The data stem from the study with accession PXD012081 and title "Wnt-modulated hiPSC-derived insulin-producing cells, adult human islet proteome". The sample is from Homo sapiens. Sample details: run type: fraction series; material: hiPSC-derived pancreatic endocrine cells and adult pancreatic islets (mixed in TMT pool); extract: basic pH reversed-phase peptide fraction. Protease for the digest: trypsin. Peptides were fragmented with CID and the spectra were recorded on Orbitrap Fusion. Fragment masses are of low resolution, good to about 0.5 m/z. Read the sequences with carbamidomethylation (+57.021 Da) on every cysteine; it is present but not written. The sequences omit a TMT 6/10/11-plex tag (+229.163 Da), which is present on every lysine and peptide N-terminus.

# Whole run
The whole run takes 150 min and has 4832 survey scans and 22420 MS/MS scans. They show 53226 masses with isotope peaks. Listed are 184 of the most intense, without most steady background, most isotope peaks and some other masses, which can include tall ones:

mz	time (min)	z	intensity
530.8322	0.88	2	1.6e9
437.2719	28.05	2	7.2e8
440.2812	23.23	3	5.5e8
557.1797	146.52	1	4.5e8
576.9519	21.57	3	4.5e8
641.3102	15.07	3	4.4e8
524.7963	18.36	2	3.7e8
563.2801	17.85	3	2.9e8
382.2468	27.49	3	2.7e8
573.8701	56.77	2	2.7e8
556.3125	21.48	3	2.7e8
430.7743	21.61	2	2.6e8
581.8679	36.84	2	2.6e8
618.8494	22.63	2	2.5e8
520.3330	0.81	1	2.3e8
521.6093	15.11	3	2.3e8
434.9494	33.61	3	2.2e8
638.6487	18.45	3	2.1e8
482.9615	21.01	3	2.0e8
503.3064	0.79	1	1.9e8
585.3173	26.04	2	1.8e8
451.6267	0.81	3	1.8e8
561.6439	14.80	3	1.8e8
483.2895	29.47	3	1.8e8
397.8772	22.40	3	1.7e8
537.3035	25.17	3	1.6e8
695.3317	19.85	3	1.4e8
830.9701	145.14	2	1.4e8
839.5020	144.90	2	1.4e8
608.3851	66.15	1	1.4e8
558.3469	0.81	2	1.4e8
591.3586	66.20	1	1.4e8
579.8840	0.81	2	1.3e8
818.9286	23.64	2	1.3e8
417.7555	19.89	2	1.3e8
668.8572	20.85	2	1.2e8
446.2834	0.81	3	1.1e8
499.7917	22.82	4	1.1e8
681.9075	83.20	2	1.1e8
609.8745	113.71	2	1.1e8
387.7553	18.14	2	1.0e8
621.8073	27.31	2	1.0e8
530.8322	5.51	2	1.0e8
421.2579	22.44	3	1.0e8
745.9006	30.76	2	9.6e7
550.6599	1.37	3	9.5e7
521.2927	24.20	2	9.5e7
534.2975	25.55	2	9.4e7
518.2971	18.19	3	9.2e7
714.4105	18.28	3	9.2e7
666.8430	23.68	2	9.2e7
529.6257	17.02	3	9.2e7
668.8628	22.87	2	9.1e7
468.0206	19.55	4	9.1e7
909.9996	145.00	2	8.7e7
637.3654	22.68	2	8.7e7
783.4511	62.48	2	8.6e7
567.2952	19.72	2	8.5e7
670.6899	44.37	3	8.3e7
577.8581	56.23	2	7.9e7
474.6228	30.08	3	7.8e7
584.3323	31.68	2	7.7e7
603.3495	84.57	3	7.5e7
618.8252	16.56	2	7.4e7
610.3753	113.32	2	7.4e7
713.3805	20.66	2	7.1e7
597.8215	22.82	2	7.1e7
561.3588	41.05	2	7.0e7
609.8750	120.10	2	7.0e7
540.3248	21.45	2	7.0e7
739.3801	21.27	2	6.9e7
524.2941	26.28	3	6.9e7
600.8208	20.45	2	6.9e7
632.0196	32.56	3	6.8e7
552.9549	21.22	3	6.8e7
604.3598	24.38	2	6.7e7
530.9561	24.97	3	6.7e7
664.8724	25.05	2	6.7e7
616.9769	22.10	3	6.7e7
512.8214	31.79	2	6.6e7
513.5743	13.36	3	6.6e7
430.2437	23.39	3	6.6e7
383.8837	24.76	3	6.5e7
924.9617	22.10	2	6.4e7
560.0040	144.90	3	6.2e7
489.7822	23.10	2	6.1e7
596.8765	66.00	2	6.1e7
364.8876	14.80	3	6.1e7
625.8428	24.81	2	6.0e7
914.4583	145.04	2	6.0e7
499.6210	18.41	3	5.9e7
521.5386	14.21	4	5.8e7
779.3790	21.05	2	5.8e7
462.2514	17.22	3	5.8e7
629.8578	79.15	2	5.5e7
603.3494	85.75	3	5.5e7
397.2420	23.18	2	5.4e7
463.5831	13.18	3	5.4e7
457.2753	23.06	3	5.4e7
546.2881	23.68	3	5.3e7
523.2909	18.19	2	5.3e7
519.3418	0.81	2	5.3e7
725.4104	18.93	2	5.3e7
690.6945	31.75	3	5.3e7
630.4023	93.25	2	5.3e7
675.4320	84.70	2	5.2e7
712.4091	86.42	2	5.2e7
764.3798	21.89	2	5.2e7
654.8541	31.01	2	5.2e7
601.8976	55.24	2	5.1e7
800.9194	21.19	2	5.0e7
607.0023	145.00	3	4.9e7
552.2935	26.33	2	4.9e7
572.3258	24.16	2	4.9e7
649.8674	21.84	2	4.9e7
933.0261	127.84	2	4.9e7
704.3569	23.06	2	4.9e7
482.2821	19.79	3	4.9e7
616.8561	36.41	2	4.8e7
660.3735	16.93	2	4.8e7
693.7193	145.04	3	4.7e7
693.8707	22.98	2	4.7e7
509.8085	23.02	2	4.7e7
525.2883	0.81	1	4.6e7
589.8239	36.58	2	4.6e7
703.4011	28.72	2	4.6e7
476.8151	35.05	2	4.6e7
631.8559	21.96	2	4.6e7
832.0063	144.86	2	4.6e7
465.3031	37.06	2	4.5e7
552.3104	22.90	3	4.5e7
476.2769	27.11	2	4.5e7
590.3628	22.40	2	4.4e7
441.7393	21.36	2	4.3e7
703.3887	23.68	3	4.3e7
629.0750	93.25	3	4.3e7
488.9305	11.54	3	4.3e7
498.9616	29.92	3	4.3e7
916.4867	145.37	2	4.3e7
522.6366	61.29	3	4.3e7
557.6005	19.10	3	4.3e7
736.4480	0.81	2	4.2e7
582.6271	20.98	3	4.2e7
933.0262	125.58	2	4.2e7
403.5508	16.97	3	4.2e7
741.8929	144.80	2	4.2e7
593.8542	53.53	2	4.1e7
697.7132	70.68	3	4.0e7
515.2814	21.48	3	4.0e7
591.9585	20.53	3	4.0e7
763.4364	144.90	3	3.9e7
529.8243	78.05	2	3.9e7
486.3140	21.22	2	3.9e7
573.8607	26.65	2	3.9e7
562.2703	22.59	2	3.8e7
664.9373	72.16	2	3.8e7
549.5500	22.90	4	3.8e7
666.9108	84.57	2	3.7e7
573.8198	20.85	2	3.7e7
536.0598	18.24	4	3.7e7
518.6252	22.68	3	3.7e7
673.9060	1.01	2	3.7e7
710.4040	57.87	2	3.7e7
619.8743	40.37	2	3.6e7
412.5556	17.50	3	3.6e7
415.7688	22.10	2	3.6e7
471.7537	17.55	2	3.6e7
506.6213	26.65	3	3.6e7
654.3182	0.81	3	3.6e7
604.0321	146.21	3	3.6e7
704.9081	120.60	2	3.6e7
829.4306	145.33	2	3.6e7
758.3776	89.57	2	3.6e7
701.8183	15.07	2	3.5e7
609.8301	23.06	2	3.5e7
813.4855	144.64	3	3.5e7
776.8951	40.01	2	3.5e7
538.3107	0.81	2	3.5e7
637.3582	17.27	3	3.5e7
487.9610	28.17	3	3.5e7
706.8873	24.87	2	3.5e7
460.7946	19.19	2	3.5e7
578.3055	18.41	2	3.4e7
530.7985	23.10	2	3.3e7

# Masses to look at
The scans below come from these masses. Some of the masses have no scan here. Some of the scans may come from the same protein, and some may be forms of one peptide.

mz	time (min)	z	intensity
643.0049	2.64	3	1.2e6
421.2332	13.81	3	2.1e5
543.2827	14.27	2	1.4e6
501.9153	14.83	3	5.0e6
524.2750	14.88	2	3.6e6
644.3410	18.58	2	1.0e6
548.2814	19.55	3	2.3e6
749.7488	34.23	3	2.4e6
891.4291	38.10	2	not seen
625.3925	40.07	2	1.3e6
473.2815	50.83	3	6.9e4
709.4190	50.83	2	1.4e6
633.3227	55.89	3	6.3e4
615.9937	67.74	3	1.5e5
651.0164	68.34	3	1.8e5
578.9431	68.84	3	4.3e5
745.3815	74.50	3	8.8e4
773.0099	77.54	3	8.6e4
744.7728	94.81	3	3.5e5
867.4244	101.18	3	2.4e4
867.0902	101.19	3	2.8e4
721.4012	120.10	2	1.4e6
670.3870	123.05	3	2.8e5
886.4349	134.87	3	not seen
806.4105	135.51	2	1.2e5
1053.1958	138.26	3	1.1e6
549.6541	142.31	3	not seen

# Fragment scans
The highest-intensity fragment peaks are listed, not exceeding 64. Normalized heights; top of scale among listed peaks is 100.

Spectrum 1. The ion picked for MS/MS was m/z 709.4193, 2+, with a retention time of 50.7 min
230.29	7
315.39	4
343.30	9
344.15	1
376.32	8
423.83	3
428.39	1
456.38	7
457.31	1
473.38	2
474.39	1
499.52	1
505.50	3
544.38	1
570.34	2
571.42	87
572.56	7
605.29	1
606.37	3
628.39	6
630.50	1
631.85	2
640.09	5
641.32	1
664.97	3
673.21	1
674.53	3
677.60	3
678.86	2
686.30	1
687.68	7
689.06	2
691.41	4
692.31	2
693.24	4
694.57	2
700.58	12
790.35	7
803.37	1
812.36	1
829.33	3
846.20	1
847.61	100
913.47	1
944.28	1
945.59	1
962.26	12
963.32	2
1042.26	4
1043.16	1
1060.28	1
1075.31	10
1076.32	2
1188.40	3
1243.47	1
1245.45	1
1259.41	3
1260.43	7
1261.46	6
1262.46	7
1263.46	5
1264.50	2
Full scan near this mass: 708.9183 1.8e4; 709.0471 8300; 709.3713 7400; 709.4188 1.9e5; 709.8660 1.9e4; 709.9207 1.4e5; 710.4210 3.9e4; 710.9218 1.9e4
Interpretation: LLDGPSTEK
Confidence in the match: 0.99
Annotation:
230.29	7	?
315.39	4	a1
343.30	9	b1
344.15	1	?
376.32	8	y1
423.83	3	?
428.39	1	?
456.38	7	b2
457.31	1	b2 M+1
473.38	2	?
474.39	1	?
499.52	1	?
505.50	3	y2
544.38	1	?
570.34	2	?
571.42	87	b3
572.56	7	b3 M+1
605.29	1	?
606.37	3	y3
628.39	6	b4
630.50	1	?
631.85	2	?
640.09	5	?
641.32	1	?
664.97	3	?
673.21	1	?
674.53	3	?
677.60	3	?
678.86	2	?
686.30	1	?
687.68	7	?
689.06	2	?
691.41	4	?
692.31	2	?
693.24	4	y4
694.57	2	?
700.58	12	parent-H2O++
790.35	7	y5
803.37	1	?
812.36	1	?
829.33	3	?
846.20	1	?
847.61	100	y6
913.47	1	?
944.28	1	?
945.59	1	?
962.26	12	y7
963.32	2	y7 M+1
1042.26	4	?
1043.16	1	?
1060.28	1	?
1075.31	10	y8
1076.32	2	y8 M+1
1188.40	3	?
1243.47	1	?
1245.45	1	?
1259.41	3	?
1260.43	7	?
1261.46	6	?
1262.46	7	?
1263.46	5	?
1264.50	2	?

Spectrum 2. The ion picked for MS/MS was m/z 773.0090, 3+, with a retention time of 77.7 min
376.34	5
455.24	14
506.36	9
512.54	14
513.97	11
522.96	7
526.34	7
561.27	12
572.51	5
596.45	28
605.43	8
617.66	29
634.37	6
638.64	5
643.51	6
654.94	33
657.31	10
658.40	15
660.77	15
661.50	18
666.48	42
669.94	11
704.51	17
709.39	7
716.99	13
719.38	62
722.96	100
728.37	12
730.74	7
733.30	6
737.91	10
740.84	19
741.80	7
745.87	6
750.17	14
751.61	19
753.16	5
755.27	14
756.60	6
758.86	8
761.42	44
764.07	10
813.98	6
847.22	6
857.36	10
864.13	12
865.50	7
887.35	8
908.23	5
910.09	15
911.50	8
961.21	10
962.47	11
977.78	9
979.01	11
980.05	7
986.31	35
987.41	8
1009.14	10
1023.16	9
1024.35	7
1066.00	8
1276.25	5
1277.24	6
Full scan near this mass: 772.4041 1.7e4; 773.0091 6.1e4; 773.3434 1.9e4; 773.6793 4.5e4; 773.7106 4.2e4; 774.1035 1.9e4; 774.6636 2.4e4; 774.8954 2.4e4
Interpretation: SADEPMTTFVVCN(+0.98)ECGNR
Confidence in the match: 0.55
Other contenders: SADEPMTTFVVCNECGN(+0.98)R, probability 0.05
The site of the modification is ambiguous.
Annotation under the best match:
376.34	5	?
455.24	14	?
506.36	9	y4
512.54	14	?
513.97	11	?
522.96	7	?
526.34	7	?
561.27	12	?
572.51	5	?
596.45	28	b9-H2O++
605.43	8	b9++
617.66	29	?
634.37	6	?
638.64	5	?
643.51	6	?
654.94	33	b10++
657.31	10	?
658.40	15	?
660.77	15	?
661.50	18	?
666.48	42	?
669.94	11	y11-H2O++
704.51	17	b11++
709.39	7	?
716.99	13	?
719.38	62	?
722.96	100	?
728.37	12	?
730.74	7	?
733.30	6	y6-NH3
737.91	10	?
740.84	19	?
741.80	7	?
745.87	6	?
750.17	14	y6
751.61	19	?
753.16	5	?
755.27	14	?
756.60	6	?
758.86	8	?
761.42	44	?
764.07	10	?
813.98	6	?
847.22	6	?
857.36	10	?
864.13	12	?
865.50	7	?
887.35	8	?
908.23	5	y15++
910.09	15	y7
911.50	8	?
961.21	10	?
962.47	11	?
977.78	9	?
979.01	11	?
980.05	7	?
986.31	35	b15++
987.41	8	?
1009.14	10	y8
1023.16	9	?
1024.35	7	?
1066.00	8	?
1276.25	5	?
1277.24	6	?

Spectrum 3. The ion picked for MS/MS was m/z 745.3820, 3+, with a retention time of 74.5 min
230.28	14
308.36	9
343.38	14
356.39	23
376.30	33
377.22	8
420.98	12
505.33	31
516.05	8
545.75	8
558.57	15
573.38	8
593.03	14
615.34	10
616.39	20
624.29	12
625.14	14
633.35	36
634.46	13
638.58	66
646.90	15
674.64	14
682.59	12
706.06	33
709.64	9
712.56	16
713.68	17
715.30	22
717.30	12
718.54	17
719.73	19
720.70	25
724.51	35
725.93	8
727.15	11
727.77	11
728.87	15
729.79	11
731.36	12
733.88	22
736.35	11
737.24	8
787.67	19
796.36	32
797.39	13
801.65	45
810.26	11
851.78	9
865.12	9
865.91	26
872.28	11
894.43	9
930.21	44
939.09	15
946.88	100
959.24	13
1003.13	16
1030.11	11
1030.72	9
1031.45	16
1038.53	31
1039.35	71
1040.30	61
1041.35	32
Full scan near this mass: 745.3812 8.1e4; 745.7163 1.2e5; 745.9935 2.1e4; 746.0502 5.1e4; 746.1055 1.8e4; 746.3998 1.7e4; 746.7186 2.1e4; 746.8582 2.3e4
Interpretation: IPRDEAFGCYYQEK
Confidence in the match: 0.99
Annotation:
230.28	14	?
308.36	9	?
343.38	14	b1
356.39	23	b4++
376.30	33	y1
377.22	8	y1 M+1
420.98	12	b5++
505.33	31	y2
516.05	8	?
545.75	8	?
558.57	15	b8++
573.38	8	?
593.03	14	?
615.34	10	y3-H2O
616.39	20	y3-NH3
624.29	12	?
625.14	14	?
633.35	36	y3
634.46	13	y3 M+1
638.58	66	b9++
646.90	15	?
674.64	14	?
682.59	12	?
706.06	33	?
709.64	9	?
712.56	16	?
713.68	17	?
715.30	22	?
717.30	12	?
718.54	17	?
719.73	19	b10++
720.70	25	?
724.51	35	?
725.93	8	?
727.15	11	?
727.77	11	?
728.87	15	?
729.79	11	?
731.36	12	?
733.88	22	?
736.35	11	?
737.24	8	?
787.67	19	?
796.36	32	y4
797.39	13	y4 M+1
801.65	45	b11++
810.26	11	?
851.78	9	?
865.12	9	?
865.91	26	?
872.28	11	?
894.43	9	b6-NH3
930.21	44	b13++
939.09	15	?
946.88	100	y13++
959.24	13	?
1003.13	16	?
1030.11	11	?
1030.72	9	?
1031.45	16	?
1038.53	31	?
1039.35	71	?
1040.30	61	?
1041.35	32	?

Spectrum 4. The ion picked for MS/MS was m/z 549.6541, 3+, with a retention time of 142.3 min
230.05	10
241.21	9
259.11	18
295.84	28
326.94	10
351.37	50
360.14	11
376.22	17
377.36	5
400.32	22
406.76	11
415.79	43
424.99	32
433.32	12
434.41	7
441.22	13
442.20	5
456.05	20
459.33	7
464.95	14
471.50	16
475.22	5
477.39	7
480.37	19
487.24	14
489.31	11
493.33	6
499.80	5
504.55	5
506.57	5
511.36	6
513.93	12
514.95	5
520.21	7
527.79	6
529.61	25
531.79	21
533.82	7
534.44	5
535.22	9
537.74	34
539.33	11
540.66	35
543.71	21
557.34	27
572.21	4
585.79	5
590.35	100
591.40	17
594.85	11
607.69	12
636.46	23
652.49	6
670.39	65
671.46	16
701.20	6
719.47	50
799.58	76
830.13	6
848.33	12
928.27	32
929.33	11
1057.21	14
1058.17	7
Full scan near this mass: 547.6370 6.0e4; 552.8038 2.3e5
Interpretation: TQMQPLETLK
Confidence in the match: 0.98
Annotation:
230.05	10	?
241.21	9	?
259.11	18	?
295.84	28	y3++ or b3++
326.94	10	?
351.37	50	?
360.14	11	y4++ or b4++
376.22	17	y1
377.36	5	y1 M+1
400.32	22	?
406.76	11	?
415.79	43	?
424.99	32	?
433.32	12	?
434.41	7	?
441.22	13	b2-H2O
442.20	5	?
456.05	20	?
459.33	7	b2
464.95	14	b6++
471.50	16	?
475.22	5	?
477.39	7	?
480.37	19	?
487.24	14	?
489.31	11	y2
493.33	6	?
499.80	5	?
504.55	5	?
506.57	5	?
511.36	6	?
513.93	12	?
514.95	5	?
520.21	7	?
527.79	6	?
529.61	25	y7++ or b7++
531.79	21	?
533.82	7	?
534.44	5	?
535.22	9	?
537.74	34	?
539.33	11	?
540.66	35	?
543.71	21	parent-H2O+++
557.34	27	?
572.21	4	?
585.79	5	y8-H2O++
590.35	100	y3 or b3
591.40	17	?
594.85	11	y8++
607.69	12	?
636.46	23	b9++
652.49	6	?
670.39	65	?
671.46	16	?
701.20	6	?
719.47	50	y4
799.58	76	?
830.13	6	?
848.33	12	?
928.27	32	b6
929.33	11	b6 M+1
1057.21	14	?
1058.17	7	?

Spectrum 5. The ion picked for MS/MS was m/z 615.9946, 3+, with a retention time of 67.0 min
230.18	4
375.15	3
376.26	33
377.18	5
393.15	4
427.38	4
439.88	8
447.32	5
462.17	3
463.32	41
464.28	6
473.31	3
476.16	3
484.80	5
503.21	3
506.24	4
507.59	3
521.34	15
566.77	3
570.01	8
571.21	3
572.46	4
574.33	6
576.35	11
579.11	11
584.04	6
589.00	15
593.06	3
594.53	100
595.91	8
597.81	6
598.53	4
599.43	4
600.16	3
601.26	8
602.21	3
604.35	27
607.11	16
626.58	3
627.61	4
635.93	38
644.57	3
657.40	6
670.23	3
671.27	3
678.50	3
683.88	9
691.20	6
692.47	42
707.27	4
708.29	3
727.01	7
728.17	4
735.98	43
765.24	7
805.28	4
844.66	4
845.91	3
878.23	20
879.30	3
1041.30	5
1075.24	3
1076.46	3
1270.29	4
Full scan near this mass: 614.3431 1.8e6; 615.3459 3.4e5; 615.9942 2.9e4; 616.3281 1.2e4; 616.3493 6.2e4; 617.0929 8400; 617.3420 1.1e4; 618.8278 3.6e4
Interpretation: GTM(+15.99)TEIYNDLSK
Confidence in the match: 0.99
Annotation:
230.18	4	?
375.15	3	?
376.26	33	y1
377.18	5	y1 M+1
393.15	4	?
427.38	4	?
439.88	8	b6++
447.32	5	?
462.17	3	?
463.32	41	y2
464.28	6	y2 M+1
473.31	3	?
476.16	3	?
484.80	5	y6++
503.21	3	?
506.24	4	?
507.59	3	?
521.34	15	b7++
566.77	3	?
570.01	8	?
571.21	3	?
572.46	4	?
574.33	6	?
576.35	11	y3
579.11	11	?
584.04	6	?
589.00	15	?
593.06	3	?
594.53	100	?
595.91	8	?
597.81	6	?
598.53	4	?
599.43	4	?
600.16	3	?
601.26	8	?
602.21	3	?
604.35	27	?
607.11	16	?
626.58	3	?
627.61	4	?
635.93	38	b9++
644.57	3	?
657.40	6	?
670.23	3	?
671.27	3	?
678.50	3	?
683.88	9	?
691.20	6	y4
692.47	42	b10++
707.27	4	?
708.29	3	?
727.01	7	?
728.17	4	?
735.98	43	b11++
765.24	7	b5
805.28	4	y5
844.66	4	?
845.91	3	?
878.23	20	b6
879.30	3	b6 M+1
1041.30	5	b7
1075.24	3	?
1076.46	3	?
1270.29	4	?

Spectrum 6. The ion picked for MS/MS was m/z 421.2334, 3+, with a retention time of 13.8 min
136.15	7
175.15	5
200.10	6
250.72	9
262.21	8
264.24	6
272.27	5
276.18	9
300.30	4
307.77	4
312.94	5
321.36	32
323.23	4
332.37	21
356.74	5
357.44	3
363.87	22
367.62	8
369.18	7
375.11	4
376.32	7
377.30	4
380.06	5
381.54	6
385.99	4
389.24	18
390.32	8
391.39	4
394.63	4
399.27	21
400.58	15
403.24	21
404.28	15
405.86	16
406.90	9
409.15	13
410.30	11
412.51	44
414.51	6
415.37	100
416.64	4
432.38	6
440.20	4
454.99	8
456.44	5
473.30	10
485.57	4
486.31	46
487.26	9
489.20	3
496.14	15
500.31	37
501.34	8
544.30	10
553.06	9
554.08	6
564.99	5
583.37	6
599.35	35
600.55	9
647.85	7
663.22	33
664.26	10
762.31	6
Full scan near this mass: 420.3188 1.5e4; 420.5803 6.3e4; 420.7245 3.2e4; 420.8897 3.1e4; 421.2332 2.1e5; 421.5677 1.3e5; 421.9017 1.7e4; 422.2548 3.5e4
Interpretation: ANALYTHSR
Confidence in the match: 0.99
Annotation:
136.15	7	Imm-Y
175.15	5	y1
200.10	6	?
250.72	9	y4++
262.21	8	y2
264.24	6	?
272.27	5	?
276.18	9	?
300.30	4	b4++
307.77	4	?
312.94	5	?
321.36	32	y8+++
323.23	4	?
332.37	21	y5++
356.74	5	?
357.44	3	?
363.87	22	?
367.62	8	?
369.18	7	?
375.11	4	?
376.32	7	?
377.30	4	?
380.06	5	?
381.54	6	?
385.99	4	?
389.24	18	?
390.32	8	?
391.39	4	?
394.63	4	?
399.27	21	y3
400.58	15	?
403.24	21	?
404.28	15	?
405.86	16	?
406.90	9	?
409.15	13	?
410.30	11	?
412.51	44	?
414.51	6	?
415.37	100	?
416.64	4	?
432.38	6	b6++
440.20	4	?
454.99	8	?
456.44	5	?
473.30	10	?
485.57	4	?
486.31	46	b3
487.26	9	b3 M+1
489.20	3	?
496.14	15	?
500.31	37	y4
501.34	8	y4 M+1
544.30	10	b8++
553.06	9	?
554.08	6	?
564.99	5	?
583.37	6	?
599.35	35	b4
600.55	9	?
647.85	7	?
663.22	33	y5
664.26	10	y5 M+1
762.31	6	?

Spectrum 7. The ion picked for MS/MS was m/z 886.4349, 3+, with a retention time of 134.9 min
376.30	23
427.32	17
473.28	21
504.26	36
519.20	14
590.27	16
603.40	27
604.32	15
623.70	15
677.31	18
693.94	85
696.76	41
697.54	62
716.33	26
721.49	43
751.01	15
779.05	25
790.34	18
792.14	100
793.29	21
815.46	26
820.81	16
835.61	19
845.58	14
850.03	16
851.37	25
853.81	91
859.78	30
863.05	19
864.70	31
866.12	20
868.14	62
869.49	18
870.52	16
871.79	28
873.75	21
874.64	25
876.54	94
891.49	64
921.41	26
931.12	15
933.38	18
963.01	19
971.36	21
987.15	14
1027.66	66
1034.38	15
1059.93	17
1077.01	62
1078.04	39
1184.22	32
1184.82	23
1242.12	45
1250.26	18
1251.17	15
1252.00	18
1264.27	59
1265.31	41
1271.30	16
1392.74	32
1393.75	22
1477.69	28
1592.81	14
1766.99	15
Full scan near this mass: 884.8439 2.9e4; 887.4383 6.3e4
Interpretation: CEAMAVPPADFQWYKDDR
Confidence in the match: 0.99
Annotation:
376.30	23	?
427.32	17	?
473.28	21	?
504.26	36	?
519.20	14	b2
590.27	16	b3
603.40	27	?
604.32	15	?
623.70	15	?
677.31	18	?
693.94	85	y8++
696.76	41	?
697.54	62	?
716.33	26	?
721.49	43	b4
751.01	15	?
779.05	25	?
790.34	18	?
792.14	100	?
793.29	21	?
815.46	26	?
820.81	16	?
835.61	19	y11++
845.58	14	?
850.03	16	?
851.37	25	?
853.81	91	?
859.78	30	?
863.05	19	?
864.70	31	?
866.12	20	?
868.14	62	?
869.49	18	?
870.52	16	?
871.79	28	?
873.75	21	?
874.64	25	?
876.54	94	?
891.49	64	b6
921.41	26	?
931.12	15	?
933.38	18	y13++
963.01	19	?
971.36	21	?
987.15	14	?
1027.66	66	?
1034.38	15	y15++
1059.93	17	?
1077.01	62	?
1078.04	39	?
1184.22	32	?
1184.82	23	b16++
1242.12	45	b17++
1250.26	18	?
1251.17	15	?
1252.00	18	?
1264.27	59	?
1265.31	41	?
1271.30	16	?
1392.74	32	?
1393.75	22	?
1477.69	28	?
1592.81	14	?
1766.99	15	y12

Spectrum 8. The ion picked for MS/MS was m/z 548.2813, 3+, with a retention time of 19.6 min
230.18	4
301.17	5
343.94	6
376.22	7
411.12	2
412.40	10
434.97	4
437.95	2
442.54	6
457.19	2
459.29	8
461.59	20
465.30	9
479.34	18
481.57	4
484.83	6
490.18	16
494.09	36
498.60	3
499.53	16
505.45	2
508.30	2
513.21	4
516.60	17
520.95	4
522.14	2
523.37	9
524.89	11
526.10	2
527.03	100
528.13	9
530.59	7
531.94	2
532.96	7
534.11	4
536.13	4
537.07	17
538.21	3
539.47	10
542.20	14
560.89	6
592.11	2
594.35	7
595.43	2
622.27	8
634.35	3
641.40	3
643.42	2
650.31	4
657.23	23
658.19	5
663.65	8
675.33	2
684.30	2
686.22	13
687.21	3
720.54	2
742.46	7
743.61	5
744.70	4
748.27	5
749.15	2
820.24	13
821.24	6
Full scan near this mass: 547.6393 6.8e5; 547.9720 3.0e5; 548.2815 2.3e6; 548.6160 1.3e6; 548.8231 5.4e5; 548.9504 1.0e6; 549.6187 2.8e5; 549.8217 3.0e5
Interpretation: NPSEYHYM(+15.99)K
Confidence in the match: 0.99
Annotation:
230.18	4	?
301.17	5	?
343.94	6	?
376.22	7	y1
411.12	2	?
412.40	10	y4++
434.97	4	?
437.95	2	?
442.54	6	?
457.19	2	?
459.29	8	?
461.59	20	?
465.30	9	?
479.34	18	b6++
481.57	4	?
484.83	6	?
490.18	16	?
494.09	36	y5++
498.60	3	?
499.53	16	?
505.45	2	?
508.30	2	?
513.21	4	?
516.60	17	?
520.95	4	?
522.14	2	?
523.37	9	y2
524.89	11	?
526.10	2	?
527.03	100	?
528.13	9	?
530.59	7	?
531.94	2	?
532.96	7	?
534.11	4	?
536.13	4	?
537.07	17	?
538.21	3	?
539.47	10	?
542.20	14	parent-H2O+++
560.89	6	?
592.11	2	?
594.35	7	?
595.43	2	?
622.27	8	?
634.35	3	b8++
641.40	3	?
643.42	2	?
650.31	4	y8++
657.23	23	b4
658.19	5	b4 M+1
663.65	8	?
675.33	2	?
684.30	2	?
686.22	13	y3
687.21	3	y3 M+1
720.54	2	?
742.46	7	?
743.61	5	?
744.70	4	?
748.27	5	?
749.15	2	?
820.24	13	b5
821.24	6	b5 M+1

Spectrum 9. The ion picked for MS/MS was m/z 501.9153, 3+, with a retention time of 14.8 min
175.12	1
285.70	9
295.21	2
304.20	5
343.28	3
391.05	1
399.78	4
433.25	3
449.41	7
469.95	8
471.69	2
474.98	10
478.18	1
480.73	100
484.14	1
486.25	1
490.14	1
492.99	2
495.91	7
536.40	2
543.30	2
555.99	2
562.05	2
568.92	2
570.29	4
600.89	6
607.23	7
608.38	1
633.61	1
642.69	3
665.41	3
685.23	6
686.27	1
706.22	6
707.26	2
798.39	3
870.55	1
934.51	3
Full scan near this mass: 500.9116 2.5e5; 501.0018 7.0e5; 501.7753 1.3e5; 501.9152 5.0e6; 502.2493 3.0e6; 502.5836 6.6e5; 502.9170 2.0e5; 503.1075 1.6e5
Interpretation: M(+15.99)TEVLDHEER
Confidence in the match: 0.99
Annotation:
175.12	1	y1
285.70	9	y4++
295.21	2	?
304.20	5	y2
343.28	3	y5++
391.05	1	?
399.78	4	y6++
433.25	3	y3
449.41	7	y7++
469.95	8	?
471.69	2	?
474.98	10	?
478.18	1	?
480.73	100	?
484.14	1	?
486.25	1	?
490.14	1	?
492.99	2	?
495.91	7	?
536.40	2	b7++
543.30	2	?
555.99	2	?
562.05	2	?
568.92	2	?
570.29	4	y4
600.89	6	b8++
607.23	7	b3
608.38	1	b3 M+1
633.61	1	?
642.69	3	?
665.41	3	b9++
685.23	6	y5
686.27	1	y5 M+1
706.22	6	?
707.26	2	?
798.39	3	y6
870.55	1	?
934.51	3	b6

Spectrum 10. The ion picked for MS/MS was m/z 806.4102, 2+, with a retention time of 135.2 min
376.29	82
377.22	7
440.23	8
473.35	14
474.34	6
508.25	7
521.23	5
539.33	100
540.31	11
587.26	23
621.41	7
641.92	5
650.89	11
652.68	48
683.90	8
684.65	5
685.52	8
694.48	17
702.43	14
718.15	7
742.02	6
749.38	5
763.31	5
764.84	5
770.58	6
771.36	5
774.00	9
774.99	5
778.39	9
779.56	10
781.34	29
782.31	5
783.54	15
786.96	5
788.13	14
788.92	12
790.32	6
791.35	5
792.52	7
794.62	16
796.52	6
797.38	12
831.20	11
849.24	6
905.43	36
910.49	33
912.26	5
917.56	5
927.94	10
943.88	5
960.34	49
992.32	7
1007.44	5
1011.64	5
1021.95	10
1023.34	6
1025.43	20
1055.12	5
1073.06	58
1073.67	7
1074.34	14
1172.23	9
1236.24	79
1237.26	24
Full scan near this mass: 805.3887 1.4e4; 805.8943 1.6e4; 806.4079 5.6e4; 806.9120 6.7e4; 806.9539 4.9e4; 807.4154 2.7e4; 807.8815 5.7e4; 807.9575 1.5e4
Interpretation: unassigned

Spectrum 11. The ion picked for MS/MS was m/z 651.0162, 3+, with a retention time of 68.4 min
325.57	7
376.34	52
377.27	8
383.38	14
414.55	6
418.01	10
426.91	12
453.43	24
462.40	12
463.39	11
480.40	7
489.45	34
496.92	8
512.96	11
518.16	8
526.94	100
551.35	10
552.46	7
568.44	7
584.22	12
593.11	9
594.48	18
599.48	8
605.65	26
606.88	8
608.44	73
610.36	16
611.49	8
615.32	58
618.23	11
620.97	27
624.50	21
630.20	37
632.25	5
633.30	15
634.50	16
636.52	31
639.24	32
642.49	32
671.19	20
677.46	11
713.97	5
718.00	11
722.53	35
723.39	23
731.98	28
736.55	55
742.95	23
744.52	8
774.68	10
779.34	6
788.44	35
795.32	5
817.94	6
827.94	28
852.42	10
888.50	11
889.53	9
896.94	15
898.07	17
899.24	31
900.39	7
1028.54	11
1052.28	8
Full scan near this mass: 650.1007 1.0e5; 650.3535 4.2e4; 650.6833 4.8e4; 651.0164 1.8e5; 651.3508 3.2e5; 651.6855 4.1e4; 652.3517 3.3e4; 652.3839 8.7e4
Interpretation: ALHVDSAEYSCLK
Confidence in the match: 0.99
Annotation:
325.57	7	?
376.34	52	y1
377.27	8	y1 M+1
383.38	14	b5++
414.55	6	b2
418.01	10	b6-H2O++
426.91	12	b6++
453.43	24	b7-H2O++
462.40	12	b7++
463.39	11	?
480.40	7	?
489.45	34	y2
496.92	8	?
512.96	11	?
518.16	8	?
526.94	100	b8++
551.35	10	b3
552.46	7	?
568.44	7	?
584.22	12	?
593.11	9	?
594.48	18	?
599.48	8	b9-H2O++
605.65	26	?
606.88	8	?
608.44	73	b9++
610.36	16	?
611.49	8	?
615.32	58	?
618.23	11	?
620.97	27	?
624.50	21	?
630.20	37	?
632.25	5	?
633.30	15	?
634.50	16	?
636.52	31	?
639.24	32	?
642.49	32	?
671.19	20	?
677.46	11	?
713.97	5	?
718.00	11	?
722.53	35	?
723.39	23	?
731.98	28	b11++
736.55	55	y4
742.95	23	?
744.52	8	?
774.68	10	?
779.34	6	?
788.44	35	b12++
795.32	5	?
817.94	6	?
827.94	28	?
852.42	10	b6
888.50	11	?
889.53	9	?
896.94	15	?
898.07	17	?
899.24	31	?
900.39	7	?
1028.54	11	y6
1052.28	8	?

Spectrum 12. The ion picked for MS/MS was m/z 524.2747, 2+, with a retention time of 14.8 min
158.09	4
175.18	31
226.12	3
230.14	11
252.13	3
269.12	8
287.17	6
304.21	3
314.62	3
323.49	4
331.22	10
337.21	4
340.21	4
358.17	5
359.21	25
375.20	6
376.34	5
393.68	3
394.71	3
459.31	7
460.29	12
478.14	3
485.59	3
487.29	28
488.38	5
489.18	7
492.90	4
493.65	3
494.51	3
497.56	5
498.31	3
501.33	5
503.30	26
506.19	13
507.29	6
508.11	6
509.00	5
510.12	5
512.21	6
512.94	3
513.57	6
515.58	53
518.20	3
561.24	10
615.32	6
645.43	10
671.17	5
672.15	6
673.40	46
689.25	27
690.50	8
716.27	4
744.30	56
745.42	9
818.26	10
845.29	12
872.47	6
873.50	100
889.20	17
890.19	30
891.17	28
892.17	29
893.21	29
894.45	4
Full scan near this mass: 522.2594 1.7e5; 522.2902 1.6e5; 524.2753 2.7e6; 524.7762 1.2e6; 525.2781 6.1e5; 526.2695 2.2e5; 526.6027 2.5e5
Interpretation: GAEWEAR
Confidence in the match: 0.45
Annotation:
158.09	4	?
175.18	31	y1
226.12	3	?
230.14	11	?
252.13	3	?
269.12	8	?
287.17	6	b1
304.21	3	?
314.62	3	?
323.49	4	?
331.22	10	?
337.21	4	?
340.21	4	b2-H2O
358.17	5	?
359.21	25	?
375.20	6	y3
376.34	5	?
393.68	3	?
394.71	3	?
459.31	7	a3
460.29	12	?
478.14	3	?
485.59	3	?
487.29	28	b3
488.38	5	b3 M+1
489.18	7	?
492.90	4	?
493.65	3	?
494.51	3	?
497.56	5	?
498.31	3	?
501.33	5	?
503.30	26	?
506.19	13	?
507.29	6	?
508.11	6	?
509.00	5	?
510.12	5	?
512.21	6	?
512.94	3	?
513.57	6	?
515.58	53	parent-H2O++
518.20	3	?
561.24	10	y4
615.32	6	?
645.43	10	a4
671.17	5	?
672.15	6	?
673.40	46	b4
689.25	27	?
690.50	8	?
716.27	4	?
744.30	56	?
745.42	9	?
818.26	10	?
845.29	12	?
872.47	6	?
873.50	100	b6
889.20	17	?
890.19	30	?
891.17	28	?
892.17	29	?
893.21	29	?
894.45	4	?

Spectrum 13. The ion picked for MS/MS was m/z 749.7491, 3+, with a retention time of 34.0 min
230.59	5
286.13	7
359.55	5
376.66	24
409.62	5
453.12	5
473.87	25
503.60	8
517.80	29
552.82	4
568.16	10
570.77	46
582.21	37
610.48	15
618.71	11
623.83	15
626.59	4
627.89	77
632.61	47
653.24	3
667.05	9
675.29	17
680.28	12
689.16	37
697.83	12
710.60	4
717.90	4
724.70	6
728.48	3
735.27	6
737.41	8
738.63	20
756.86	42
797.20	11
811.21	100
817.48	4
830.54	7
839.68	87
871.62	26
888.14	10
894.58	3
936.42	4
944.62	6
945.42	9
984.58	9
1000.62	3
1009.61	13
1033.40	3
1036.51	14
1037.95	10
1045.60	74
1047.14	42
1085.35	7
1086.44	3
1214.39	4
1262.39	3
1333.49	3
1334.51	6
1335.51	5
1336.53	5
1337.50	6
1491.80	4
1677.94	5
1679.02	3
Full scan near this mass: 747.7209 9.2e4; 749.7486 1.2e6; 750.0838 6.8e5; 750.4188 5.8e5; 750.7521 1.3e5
Interpretation: ETKSEETLDEGPPK
Confidence in the match: 0.99
Annotation:
230.59	5	?
286.13	7	y3++
359.55	5	?
376.66	24	y1
409.62	5	b3++
453.12	5	b4++
473.87	25	?
503.60	8	?
517.80	29	?
552.82	4	y3-H2O
568.16	10	?
570.77	46	y3
582.21	37	b6++
610.48	15	?
618.71	11	?
623.83	15	b7-H2O++
626.59	4	?
627.89	77	y4
632.61	47	b7++
653.24	3	?
667.05	9	?
675.29	17	?
680.28	12	b8-H2O++
689.16	37	b8++
697.83	12	?
710.60	4	?
717.90	4	?
724.70	6	?
728.48	3	?
735.27	6	?
737.41	8	?
738.63	20	?
756.86	42	y5
797.20	11	?
811.21	100	b10++
817.48	4	?
830.54	7	?
839.68	87	b11++
871.62	26	y6
888.14	10	b12++
894.58	3	?
936.42	4	y13-H2O++
944.62	6	?
945.42	9	y13++
984.58	9	?
1000.62	3	?
1009.61	13	?
1033.40	3	?
1036.51	14	?
1037.95	10	?
1045.60	74	?
1047.14	42	?
1085.35	7	?
1086.44	3	?
1214.39	4	?
1262.39	3	?
1333.49	3	?
1334.51	6	?
1335.51	5	?
1336.53	5	?
1337.50	6	?
1491.80	4	?
1677.94	5	?
1679.02	3	?

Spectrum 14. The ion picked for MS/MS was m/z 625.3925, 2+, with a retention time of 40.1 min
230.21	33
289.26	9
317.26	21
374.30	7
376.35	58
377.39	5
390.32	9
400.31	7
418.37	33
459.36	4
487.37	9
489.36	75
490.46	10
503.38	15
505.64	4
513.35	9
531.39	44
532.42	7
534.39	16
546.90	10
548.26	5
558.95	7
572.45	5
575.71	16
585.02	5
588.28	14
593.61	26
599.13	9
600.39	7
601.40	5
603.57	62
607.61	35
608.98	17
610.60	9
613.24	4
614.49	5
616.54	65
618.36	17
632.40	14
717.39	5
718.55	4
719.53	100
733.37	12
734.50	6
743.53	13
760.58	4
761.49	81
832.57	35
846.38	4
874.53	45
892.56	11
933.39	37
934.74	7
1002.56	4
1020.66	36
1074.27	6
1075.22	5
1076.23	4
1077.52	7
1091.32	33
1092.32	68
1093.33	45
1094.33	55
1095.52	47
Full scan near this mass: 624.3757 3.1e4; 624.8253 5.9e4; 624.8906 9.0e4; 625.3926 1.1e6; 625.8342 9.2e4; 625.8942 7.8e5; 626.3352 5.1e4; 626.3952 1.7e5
Interpretation: STITEIK
Confidence in the match: 0.95
Other contenders: STLTELK, probability 0.05
I/L variants: identical fragment masses.
Annotation under the best match:
230.21	33	?
289.26	9	a1
317.26	21	b1
374.30	7	?
376.35	58	y1
377.39	5	y1 M+1
390.32	9	a2
400.31	7	b2-H2O
418.37	33	b2
459.36	4	?
487.37	9	?
489.36	75	y2
490.46	10	y2 M+1
503.38	15	a3
505.64	4	?
513.35	9	b3-H2O
531.39	44	b3
532.42	7	b3 M+1
534.39	16	?
546.90	10	?
548.26	5	?
558.95	7	?
572.45	5	?
575.71	16	?
585.02	5	?
588.28	14	?
593.61	26	?
599.13	9	?
600.39	7	y3-H2O
601.40	5	?
603.57	62	?
607.61	35	?
608.98	17	?
610.60	9	?
613.24	4	?
614.49	5	b4-H2O
616.54	65	parent-H2O++
618.36	17	y3
632.40	14	b4
717.39	5	?
718.55	4	?
719.53	100	y4
733.37	12	?
734.50	6	?
743.53	13	b5-H2O
760.58	4	?
761.49	81	b5
832.57	35	y5
846.38	4	?
874.53	45	b6
892.56	11	?
933.39	37	?
934.74	7	?
1002.56	4	?
1020.66	36	?
1074.27	6	?
1075.22	5	?
1076.23	4	?
1077.52	7	?
1091.32	33	?
1092.32	68	?
1093.33	45	?
1094.33	55	?
1095.52	47	?

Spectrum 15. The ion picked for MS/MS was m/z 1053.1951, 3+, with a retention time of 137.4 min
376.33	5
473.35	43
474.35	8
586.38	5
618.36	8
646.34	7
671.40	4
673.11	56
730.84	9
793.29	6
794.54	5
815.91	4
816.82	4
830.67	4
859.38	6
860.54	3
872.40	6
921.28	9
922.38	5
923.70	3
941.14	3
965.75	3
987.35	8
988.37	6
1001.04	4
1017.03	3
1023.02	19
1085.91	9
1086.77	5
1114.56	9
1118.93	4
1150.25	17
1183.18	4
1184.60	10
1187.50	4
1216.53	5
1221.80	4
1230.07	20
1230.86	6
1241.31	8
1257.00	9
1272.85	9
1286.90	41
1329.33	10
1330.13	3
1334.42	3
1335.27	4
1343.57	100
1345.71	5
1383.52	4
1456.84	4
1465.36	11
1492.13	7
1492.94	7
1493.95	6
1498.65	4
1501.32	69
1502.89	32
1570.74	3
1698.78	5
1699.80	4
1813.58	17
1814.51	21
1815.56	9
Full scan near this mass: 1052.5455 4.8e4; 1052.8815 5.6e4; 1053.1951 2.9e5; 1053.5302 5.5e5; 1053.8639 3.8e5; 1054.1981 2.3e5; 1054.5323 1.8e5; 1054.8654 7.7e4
Interpretation: YN(-17.03)GVFQECCQAEDKGACLLPK
Confidence in the match: 0.70
Annotation:
376.33	5	y1
473.35	43	y2
474.35	8	y2 M+1
586.38	5	y3
618.36	8	?
646.34	7	b4
671.40	4	?
673.11	56	y8++
730.84	9	y9++
793.29	6	b5
794.54	5	?
815.91	4	?
816.82	4	?
830.67	4	y11++
859.38	6	y5
860.54	3	y5 M+1
872.40	6	?
921.28	9	b6
922.38	5	b6 M+1
923.70	3	?
941.14	3	?
965.75	3	?
987.35	8	y7
988.37	6	y7 M+1
1001.04	4	?
1017.03	3	?
1023.02	19	?
1085.91	9	b14++
1086.77	5	?
1114.56	9	b15++
1118.93	4	y15++
1150.25	17	b16++
1183.18	4	y16++
1184.60	10	?
1187.50	4	?
1216.53	5	?
1221.80	4	?
1230.07	20	b17++
1230.86	6	?
1241.31	8	?
1257.00	9	y17++
1272.85	9	?
1286.90	41	b18++
1329.33	10	?
1330.13	3	?
1334.42	3	?
1335.27	4	?
1343.57	100	b19++
1345.71	5	?
1383.52	4	?
1456.84	4	?
1465.36	11	?
1492.13	7	?
1492.94	7	?
1493.95	6	?
1498.65	4	b10
1501.32	69	?
1502.89	32	?
1570.74	3	y10-H2O
1698.78	5	?
1699.80	4	?
1813.58	17	b13
1814.51	21	b13 M+1
1815.56	9	?

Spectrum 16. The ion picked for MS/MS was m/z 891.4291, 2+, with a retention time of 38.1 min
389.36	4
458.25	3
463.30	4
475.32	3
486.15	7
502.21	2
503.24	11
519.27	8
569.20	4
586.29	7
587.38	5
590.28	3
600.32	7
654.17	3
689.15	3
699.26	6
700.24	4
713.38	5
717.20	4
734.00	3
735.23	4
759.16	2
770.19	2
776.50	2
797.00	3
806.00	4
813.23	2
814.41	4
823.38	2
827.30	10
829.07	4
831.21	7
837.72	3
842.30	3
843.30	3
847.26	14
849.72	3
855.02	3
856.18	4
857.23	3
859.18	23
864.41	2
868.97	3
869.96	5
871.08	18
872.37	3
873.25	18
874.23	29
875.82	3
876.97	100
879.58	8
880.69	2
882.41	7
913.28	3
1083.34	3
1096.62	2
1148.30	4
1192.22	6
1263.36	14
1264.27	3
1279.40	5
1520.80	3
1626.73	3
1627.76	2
Interpretation: GSESPNSFLDQESR
Confidence in the match: 0.90
Annotation:
389.36	4	?
458.25	3	?
463.30	4	?
475.32	3	?
486.15	7	?
502.21	2	y4-NH3
503.24	11	b3
519.27	8	y4
569.20	4	?
586.29	7	?
587.38	5	?
590.28	3	b4
600.32	7	?
654.17	3	?
689.15	3	?
699.26	6	?
700.24	4	?
713.38	5	?
717.20	4	?
734.00	3	?
735.23	4	?
759.16	2	?
770.19	2	?
776.50	2	?
797.00	3	?
806.00	4	?
813.23	2	?
814.41	4	?
823.38	2	?
827.30	10	?
829.07	4	?
831.21	7	?
837.72	3	?
842.30	3	?
843.30	3	?
847.26	14	?
849.72	3	?
855.02	3	?
856.18	4	?
857.23	3	?
859.18	23	?
864.41	2	?
868.97	3	?
869.96	5	?
871.08	18	b7-NH3
872.37	3	?
873.25	18	?
874.23	29	?
875.82	3	?
876.97	100	?
879.58	8	?
880.69	2	?
882.41	7	parent-H2O++
913.28	3	?
1083.34	3	?
1096.62	2	?
1148.30	4	b9
1192.22	6	?
1263.36	14	b10
1264.27	3	b10 M+1
1279.40	5	y11
1520.80	3	?
1626.73	3	?
1627.76	2	?

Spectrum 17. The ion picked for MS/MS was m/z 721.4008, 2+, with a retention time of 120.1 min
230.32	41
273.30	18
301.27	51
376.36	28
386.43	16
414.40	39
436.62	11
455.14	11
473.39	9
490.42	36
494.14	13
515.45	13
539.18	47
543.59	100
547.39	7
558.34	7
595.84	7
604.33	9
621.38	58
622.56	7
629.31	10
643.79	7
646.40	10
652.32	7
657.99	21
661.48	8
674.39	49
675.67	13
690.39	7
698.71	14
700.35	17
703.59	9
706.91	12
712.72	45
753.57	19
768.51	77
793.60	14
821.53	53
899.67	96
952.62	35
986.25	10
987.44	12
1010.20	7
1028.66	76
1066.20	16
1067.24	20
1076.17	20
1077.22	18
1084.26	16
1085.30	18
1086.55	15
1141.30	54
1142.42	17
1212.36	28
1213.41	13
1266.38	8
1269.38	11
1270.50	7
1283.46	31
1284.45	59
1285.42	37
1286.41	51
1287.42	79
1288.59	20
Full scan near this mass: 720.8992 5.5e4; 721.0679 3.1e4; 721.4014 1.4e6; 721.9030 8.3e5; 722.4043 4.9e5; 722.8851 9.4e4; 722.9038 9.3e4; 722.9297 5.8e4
Interpretation: AIEMFMNK
Confidence in the match: 0.99
Annotation:
230.32	41	?
273.30	18	a1
301.27	51	b1
376.36	28	y1
386.43	16	a2
414.40	39	b2
436.62	11	?
455.14	11	?
473.39	9	y2-NH3
490.42	36	y2
494.14	13	?
515.45	13	a3
539.18	47	?
543.59	100	b3
547.39	7	?
558.34	7	?
595.84	7	?
604.33	9	y3-NH3
621.38	58	y3
622.56	7	y3 M+1
629.31	10	?
643.79	7	?
646.40	10	?
652.32	7	?
657.99	21	?
661.48	8	?
674.39	49	b4
675.67	13	?
690.39	7	?
698.71	14	?
700.35	17	?
703.59	9	?
706.91	12	?
712.72	45	parent-H2O++
753.57	19	?
768.51	77	y4
793.60	14	?
821.53	53	b5
899.67	96	y5
952.62	35	b6
986.25	10	?
987.44	12	?
1010.20	7	?
1028.66	76	y6
1066.20	16	?
1067.24	20	?
1076.17	20	?
1077.22	18	?
1084.26	16	?
1085.30	18	?
1086.55	15	?
1141.30	54	?
1142.42	17	?
1212.36	28	?
1213.41	13	?
1266.38	8	?
1269.38	11	?
1270.50	7	?
1283.46	31	?
1284.45	59	?
1285.42	37	?
1286.41	51	?
1287.42	79	?
1288.59	20	?

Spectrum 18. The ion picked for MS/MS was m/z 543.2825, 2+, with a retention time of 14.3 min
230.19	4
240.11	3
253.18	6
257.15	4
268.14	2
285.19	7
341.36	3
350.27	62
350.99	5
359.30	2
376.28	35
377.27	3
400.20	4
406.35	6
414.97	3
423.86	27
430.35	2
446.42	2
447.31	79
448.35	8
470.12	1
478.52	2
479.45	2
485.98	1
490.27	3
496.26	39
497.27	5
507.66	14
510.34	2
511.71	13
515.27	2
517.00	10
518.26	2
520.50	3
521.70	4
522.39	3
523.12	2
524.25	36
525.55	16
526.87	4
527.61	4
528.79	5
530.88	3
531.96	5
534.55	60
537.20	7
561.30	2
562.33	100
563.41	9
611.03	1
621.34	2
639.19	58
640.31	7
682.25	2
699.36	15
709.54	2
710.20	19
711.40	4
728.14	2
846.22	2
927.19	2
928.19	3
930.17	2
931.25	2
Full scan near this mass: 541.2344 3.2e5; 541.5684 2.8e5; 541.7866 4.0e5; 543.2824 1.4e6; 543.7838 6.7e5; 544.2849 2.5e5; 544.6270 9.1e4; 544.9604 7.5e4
Interpretation: no peptide assigned

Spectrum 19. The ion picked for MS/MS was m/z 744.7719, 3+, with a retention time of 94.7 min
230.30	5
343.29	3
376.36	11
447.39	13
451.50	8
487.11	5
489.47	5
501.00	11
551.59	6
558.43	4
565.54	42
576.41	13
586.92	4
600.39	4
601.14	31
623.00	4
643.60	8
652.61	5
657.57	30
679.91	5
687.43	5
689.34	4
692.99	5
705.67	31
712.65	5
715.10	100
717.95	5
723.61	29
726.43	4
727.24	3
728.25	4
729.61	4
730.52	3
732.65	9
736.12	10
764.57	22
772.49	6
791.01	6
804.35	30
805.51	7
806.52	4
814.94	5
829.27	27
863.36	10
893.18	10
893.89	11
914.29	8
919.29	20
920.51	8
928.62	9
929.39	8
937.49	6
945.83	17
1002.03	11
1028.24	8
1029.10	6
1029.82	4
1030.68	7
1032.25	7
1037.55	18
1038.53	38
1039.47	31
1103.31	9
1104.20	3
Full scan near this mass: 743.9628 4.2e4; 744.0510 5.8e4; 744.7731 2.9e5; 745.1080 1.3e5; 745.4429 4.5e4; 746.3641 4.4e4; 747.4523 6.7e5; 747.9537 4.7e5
Interpretation: LSNKVEAIDVEEAK
Confidence in the match: 0.99
Annotation:
230.30	5	?
343.29	3	b1
376.36	11	y1
447.39	13	y2
451.50	8	?
487.11	5	?
489.47	5	?
501.00	11	b5++
551.59	6	?
558.43	4	y3-H2O
565.54	42	b6++
576.41	13	y3
586.92	4	?
600.39	4	?
601.14	31	b7++
623.00	4	?
643.60	8	?
652.61	5	?
657.57	30	b8++ or y10-H2O++
679.91	5	?
687.43	5	y4-H2O
689.34	4	?
692.99	5	?
705.67	31	y4
712.65	5	?
715.10	100	b9++
717.95	5	?
723.61	29	?
726.43	4	?
727.24	3	?
728.25	4	?
729.61	4	?
730.52	3	?
732.65	9	?
736.12	10	?
764.57	22	b10++
772.49	6	?
791.01	6	?
804.35	30	y5
805.51	7	y5 M+1
806.52	4	?
814.94	5	?
829.27	27	b11++
863.36	10	?
893.18	10	?
893.89	11	b12++
914.29	8	?
919.29	20	?
920.51	8	?
928.62	9	?
929.39	8	?
937.49	6	?
945.83	17	y13++
1002.03	11	?
1028.24	8	?
1029.10	6	?
1029.82	4	?
1030.68	7	?
1032.25	7	?
1037.55	18	?
1038.53	38	?
1039.47	31	?
1103.31	9	?
1104.20	3	?

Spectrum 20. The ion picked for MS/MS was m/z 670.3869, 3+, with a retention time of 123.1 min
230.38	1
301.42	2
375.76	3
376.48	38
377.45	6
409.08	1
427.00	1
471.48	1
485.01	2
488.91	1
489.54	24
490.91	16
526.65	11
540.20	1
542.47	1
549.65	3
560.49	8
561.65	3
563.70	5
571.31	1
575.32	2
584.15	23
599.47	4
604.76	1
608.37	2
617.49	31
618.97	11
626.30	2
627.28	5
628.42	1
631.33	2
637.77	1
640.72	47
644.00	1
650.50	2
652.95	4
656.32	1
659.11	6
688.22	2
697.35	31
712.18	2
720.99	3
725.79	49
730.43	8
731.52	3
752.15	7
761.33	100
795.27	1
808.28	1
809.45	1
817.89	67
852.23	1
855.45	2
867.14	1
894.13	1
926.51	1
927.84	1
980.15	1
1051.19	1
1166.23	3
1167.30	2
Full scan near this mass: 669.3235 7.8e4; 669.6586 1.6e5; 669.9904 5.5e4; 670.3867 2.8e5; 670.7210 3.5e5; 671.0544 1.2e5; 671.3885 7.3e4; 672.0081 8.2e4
Interpretation: APNDPQQADILGALK
Confidence in the match: 0.99
Annotation:
230.38	1	?
301.42	2	b1
375.76	3	?
376.48	38	y1
377.45	6	y1 M+1
409.08	1	?
427.00	1	?
471.48	1	?
485.01	2	?
488.91	1	?
489.54	24	y2
490.91	16	b7++
526.65	11	b8++
540.20	1	?
542.47	1	?
549.65	3	?
560.49	8	y3
561.65	3	y3 M+1
563.70	5	?
571.31	1	?
575.32	2	?
584.15	23	b9++
599.47	4	?
604.76	1	?
608.37	2	?
617.49	31	y4
618.97	11	?
626.30	2	?
627.28	5	b4
628.42	1	b4 M+1
631.33	2	b10-H2O++
637.77	1	?
640.72	47	b10++
644.00	1	?
650.50	2	?
652.95	4	?
656.32	1	?
659.11	6	?
688.22	2	?
697.35	31	b11++
712.18	2	?
720.99	3	?
725.79	49	b12++
730.43	8	y5
731.52	3	y5 M+1
752.15	7	b13-H2O++
761.33	100	b13++
795.27	1	?
808.28	1	?
809.45	1	?
817.89	67	b14++
852.23	1	?
855.45	2	?
867.14	1	?
894.13	1	?
926.51	1	?
927.84	1	?
980.15	1	?
1051.19	1	?
1166.23	3	?
1167.30	2	?

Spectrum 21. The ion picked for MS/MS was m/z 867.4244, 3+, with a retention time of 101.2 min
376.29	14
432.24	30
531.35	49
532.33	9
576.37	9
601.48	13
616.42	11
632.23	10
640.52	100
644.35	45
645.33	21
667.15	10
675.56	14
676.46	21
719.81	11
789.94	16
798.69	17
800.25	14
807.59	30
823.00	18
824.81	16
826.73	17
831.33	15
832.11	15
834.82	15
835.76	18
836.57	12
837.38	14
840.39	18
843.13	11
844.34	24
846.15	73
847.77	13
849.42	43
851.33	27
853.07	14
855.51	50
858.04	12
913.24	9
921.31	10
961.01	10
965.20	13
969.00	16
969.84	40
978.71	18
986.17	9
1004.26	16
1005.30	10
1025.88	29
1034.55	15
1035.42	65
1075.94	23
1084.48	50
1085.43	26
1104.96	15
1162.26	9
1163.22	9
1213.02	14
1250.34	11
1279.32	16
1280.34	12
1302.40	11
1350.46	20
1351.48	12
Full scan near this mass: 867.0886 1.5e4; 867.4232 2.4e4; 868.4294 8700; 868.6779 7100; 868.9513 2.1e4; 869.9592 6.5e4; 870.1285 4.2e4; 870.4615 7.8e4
Interpretation: ESAN(+0.98)GFETNVASGTCSIIVQER picked at isotope +1
Confidence in the match: 0.75
Annotation:
376.29	14	?
432.24	30	y3
531.35	49	y4
532.33	9	y4 M+1
576.37	9	?
601.48	13	?
616.42	11	?
632.23	10	b4
640.52	100	b10++
644.35	45	y5
645.33	21	y5 M+1
667.15	10	?
675.56	14	?
676.46	21	?
719.81	11	?
789.94	16	?
798.69	17	b14++
800.25	14	?
807.59	30	?
823.00	18	?
824.81	16	?
826.73	17	?
831.33	15	?
832.11	15	?
834.82	15	?
835.76	18	?
836.57	12	?
837.38	14	?
840.39	18	?
843.13	11	?
844.34	24	y7
846.15	73	?
847.77	13	?
849.42	43	?
851.33	27	?
853.07	14	?
855.51	50	?
858.04	12	?
913.24	9	?
921.31	10	?
961.01	10	?
965.20	13	?
969.00	16	?
969.84	40	?
978.71	18	b17++
986.17	9	?
1004.26	16	?
1005.30	10	?
1025.88	29	?
1034.55	15	?
1035.42	65	b18++
1075.94	23	?
1084.48	50	b19++
1085.43	26	?
1104.96	15	?
1162.26	9	?
1163.22	9	?
1213.02	14	b21++
1250.34	11	?
1279.32	16	?
1280.34	12	?
1302.40	11	?
1350.46	20	b11
1351.48	12	b11 M+1

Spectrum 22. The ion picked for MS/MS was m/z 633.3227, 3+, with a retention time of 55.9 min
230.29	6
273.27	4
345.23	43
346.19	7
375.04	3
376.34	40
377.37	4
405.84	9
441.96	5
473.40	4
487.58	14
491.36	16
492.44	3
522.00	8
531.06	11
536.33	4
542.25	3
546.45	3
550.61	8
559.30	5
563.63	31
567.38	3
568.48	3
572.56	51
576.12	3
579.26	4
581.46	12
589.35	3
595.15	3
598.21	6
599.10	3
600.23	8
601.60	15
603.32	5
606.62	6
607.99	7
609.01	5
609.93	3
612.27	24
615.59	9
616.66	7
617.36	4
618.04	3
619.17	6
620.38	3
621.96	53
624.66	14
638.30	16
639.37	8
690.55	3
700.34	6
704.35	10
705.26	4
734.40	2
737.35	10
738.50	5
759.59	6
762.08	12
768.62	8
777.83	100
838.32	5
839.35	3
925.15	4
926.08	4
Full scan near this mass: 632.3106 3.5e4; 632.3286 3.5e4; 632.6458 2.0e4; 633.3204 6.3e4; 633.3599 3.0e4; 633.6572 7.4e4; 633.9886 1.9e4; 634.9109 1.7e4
Interpretation: DPHACYSTVFDK
Confidence in the match: 0.99
Annotation:
230.29	6	?
273.27	4	?
345.23	43	b1
346.19	7	?
375.04	3	?
376.34	40	y1
377.37	4	y1 M+1
405.84	9	b5++
441.96	5	?
473.40	4	?
487.58	14	b6++
491.36	16	y2
492.44	3	y2 M+1
522.00	8	b7-H2O++
531.06	11	b7++
536.33	4	?
542.25	3	?
546.45	3	?
550.61	8	?
559.30	5	?
563.63	31	?
567.38	3	?
568.48	3	?
572.56	51	b8-H2O++
576.12	3	?
579.26	4	b3
581.46	12	b8++
589.35	3	?
595.15	3	?
598.21	6	?
599.10	3	?
600.23	8	?
601.60	15	?
603.32	5	?
606.62	6	?
607.99	7	?
609.01	5	?
609.93	3	?
612.27	24	?
615.59	9	?
616.66	7	?
617.36	4	?
618.04	3	?
619.17	6	?
620.38	3	?
621.96	53	b9-H2O++
624.66	14	y8++
638.30	16	y3
639.37	8	y3 M+1
690.55	3	?
700.34	6	?
704.35	10	b10++
705.26	4	?
734.40	2	?
737.35	10	y4
738.50	5	y4 M+1
759.59	6	?
762.08	12	b11++
768.62	8	?
777.83	100	y11++
838.32	5	?
839.35	3	?
925.15	4	?
926.08	4	?

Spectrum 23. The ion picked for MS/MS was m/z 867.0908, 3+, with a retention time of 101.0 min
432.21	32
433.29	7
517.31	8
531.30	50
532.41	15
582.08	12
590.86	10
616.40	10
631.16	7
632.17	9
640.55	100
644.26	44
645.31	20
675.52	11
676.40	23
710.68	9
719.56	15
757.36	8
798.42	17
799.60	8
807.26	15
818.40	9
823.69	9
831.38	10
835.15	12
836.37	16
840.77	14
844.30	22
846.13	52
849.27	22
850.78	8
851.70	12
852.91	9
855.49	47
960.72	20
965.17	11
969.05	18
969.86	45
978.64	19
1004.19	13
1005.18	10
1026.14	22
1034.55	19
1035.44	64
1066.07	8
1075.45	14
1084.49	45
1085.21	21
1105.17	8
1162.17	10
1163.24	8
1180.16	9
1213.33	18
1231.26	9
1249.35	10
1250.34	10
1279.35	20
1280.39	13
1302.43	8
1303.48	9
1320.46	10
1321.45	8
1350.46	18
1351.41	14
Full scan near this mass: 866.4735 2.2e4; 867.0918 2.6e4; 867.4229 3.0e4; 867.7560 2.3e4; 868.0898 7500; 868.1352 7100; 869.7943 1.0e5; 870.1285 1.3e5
Interpretation: ESAN(+0.98)GFETNVASGTCSIIVQER
Confidence in the match: 0.90
Annotation:
432.21	32	y3
433.29	7	y3 M+1
517.31	8	b3
531.30	50	y4
532.41	15	y4 M+1
582.08	12	?
590.86	10	?
616.40	10	?
631.16	7	?
632.17	9	b4
640.55	100	?
644.26	44	y5
645.31	20	y5 M+1
675.52	11	?
676.40	23	?
710.68	9	?
719.56	15	b12++
757.36	8	y6
798.42	17	b14++
799.60	8	?
807.26	15	?
818.40	9	y15++ or b6-H2O
823.69	9	?
831.38	10	?
835.15	12	?
836.37	16	b6
840.77	14	?
844.30	22	y7
846.13	52	?
849.27	22	?
850.78	8	?
851.70	12	?
852.91	9	?
855.49	47	?
960.72	20	?
965.17	11	b7
969.05	18	?
969.86	45	?
978.64	19	b17++
1004.19	13	?
1005.18	10	?
1026.14	22	?
1034.55	19	?
1035.44	64	b18++
1066.07	8	?
1075.45	14	b19-H2O++
1084.49	45	b19++
1085.21	21	?
1105.17	8	?
1162.17	10	?
1163.24	8	?
1180.16	9	?
1213.33	18	b21++
1231.26	9	?
1249.35	10	y11
1250.34	10	y11 M+1
1279.35	20	b10
1280.39	13	b10 M+1
1302.43	8	?
1303.48	9	?
1320.46	10	y12
1321.45	8	y12 M+1
1350.46	18	b11
1351.41	14	b11 M+1

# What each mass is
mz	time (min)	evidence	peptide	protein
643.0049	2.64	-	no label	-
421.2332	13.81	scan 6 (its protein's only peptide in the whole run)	ANALYTHSR	FAM83B (rests on one peptide)
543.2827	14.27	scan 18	no label	-
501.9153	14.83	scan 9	M(+15.99)TEVLDHEER	TFIP11
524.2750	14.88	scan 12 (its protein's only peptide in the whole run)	GAEWEAR (only a guess)	BICDL2, if the peptide is right (rests on one peptide)
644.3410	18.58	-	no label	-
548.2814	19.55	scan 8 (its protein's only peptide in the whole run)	NPSEYHYM(+15.99)K	RPP14 (rests on one peptide)
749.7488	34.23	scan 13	ETKSEETLDEGPPK	FKBP3
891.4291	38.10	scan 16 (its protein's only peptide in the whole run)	GSESPNSFLDQESR	CNK3/IPCEF1 (or a close relative) (rests on one peptide)
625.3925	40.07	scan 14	STITEIK	GLG1 (or a close relative)
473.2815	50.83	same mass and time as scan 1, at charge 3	LLDGPSTEK	TCEA1
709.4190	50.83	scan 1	LLDGPSTEK	TCEA1
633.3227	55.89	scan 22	DPHACYSTVFDK	ALB of Bos taurus, a contaminant
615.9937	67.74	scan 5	GTM(+15.99)TEIYNDLSK	ZMYND8
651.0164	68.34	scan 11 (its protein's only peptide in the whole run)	ALHVDSAEYSCLK	NR2F2 (or a close relative) (rests on one peptide)
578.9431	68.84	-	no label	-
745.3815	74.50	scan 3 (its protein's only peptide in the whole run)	IPRDEAFGCYYQEK	STAT2 (rests on one peptide)
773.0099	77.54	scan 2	SADEPMTTFVVCN(+0.98)ECGNR (uncertain)	TCEA1, if the peptide is right
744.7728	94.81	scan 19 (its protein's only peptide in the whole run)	LSNKVEAIDVEEAK	MCM4 (rests on one peptide)
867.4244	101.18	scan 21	ESAN(+0.98)GFETNVASGTCSIIVQER picked at isotope +1 (uncertain)	ARID4A, if the peptide is right
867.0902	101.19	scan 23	ESAN(+0.98)GFETNVASGTCSIIVQER	ARID4A
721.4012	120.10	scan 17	AIEMFMNK	BYSL
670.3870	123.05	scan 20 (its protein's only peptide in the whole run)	APNDPQQADILGALK	TMEM260 (rests on one peptide)
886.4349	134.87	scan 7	CEAMAVPPADFQWYKDDR	IGLON5
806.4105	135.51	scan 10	no label	-
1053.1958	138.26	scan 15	YN(-17.03)GVFQECCQAEDKGACLLPK (uncertain)	ALB of Bos taurus, a contaminant, if the peptide is right
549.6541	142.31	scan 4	TQMQPLETLK	ARID4A

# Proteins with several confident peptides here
- Scans 4 and 23: 2 peptides of AT-rich interactive domain-containing protein 4A (ARID4A, P29374). These scans cover residues 750-759 and 1044-1065 of its 1257 residues. Scan 21 may belong here too.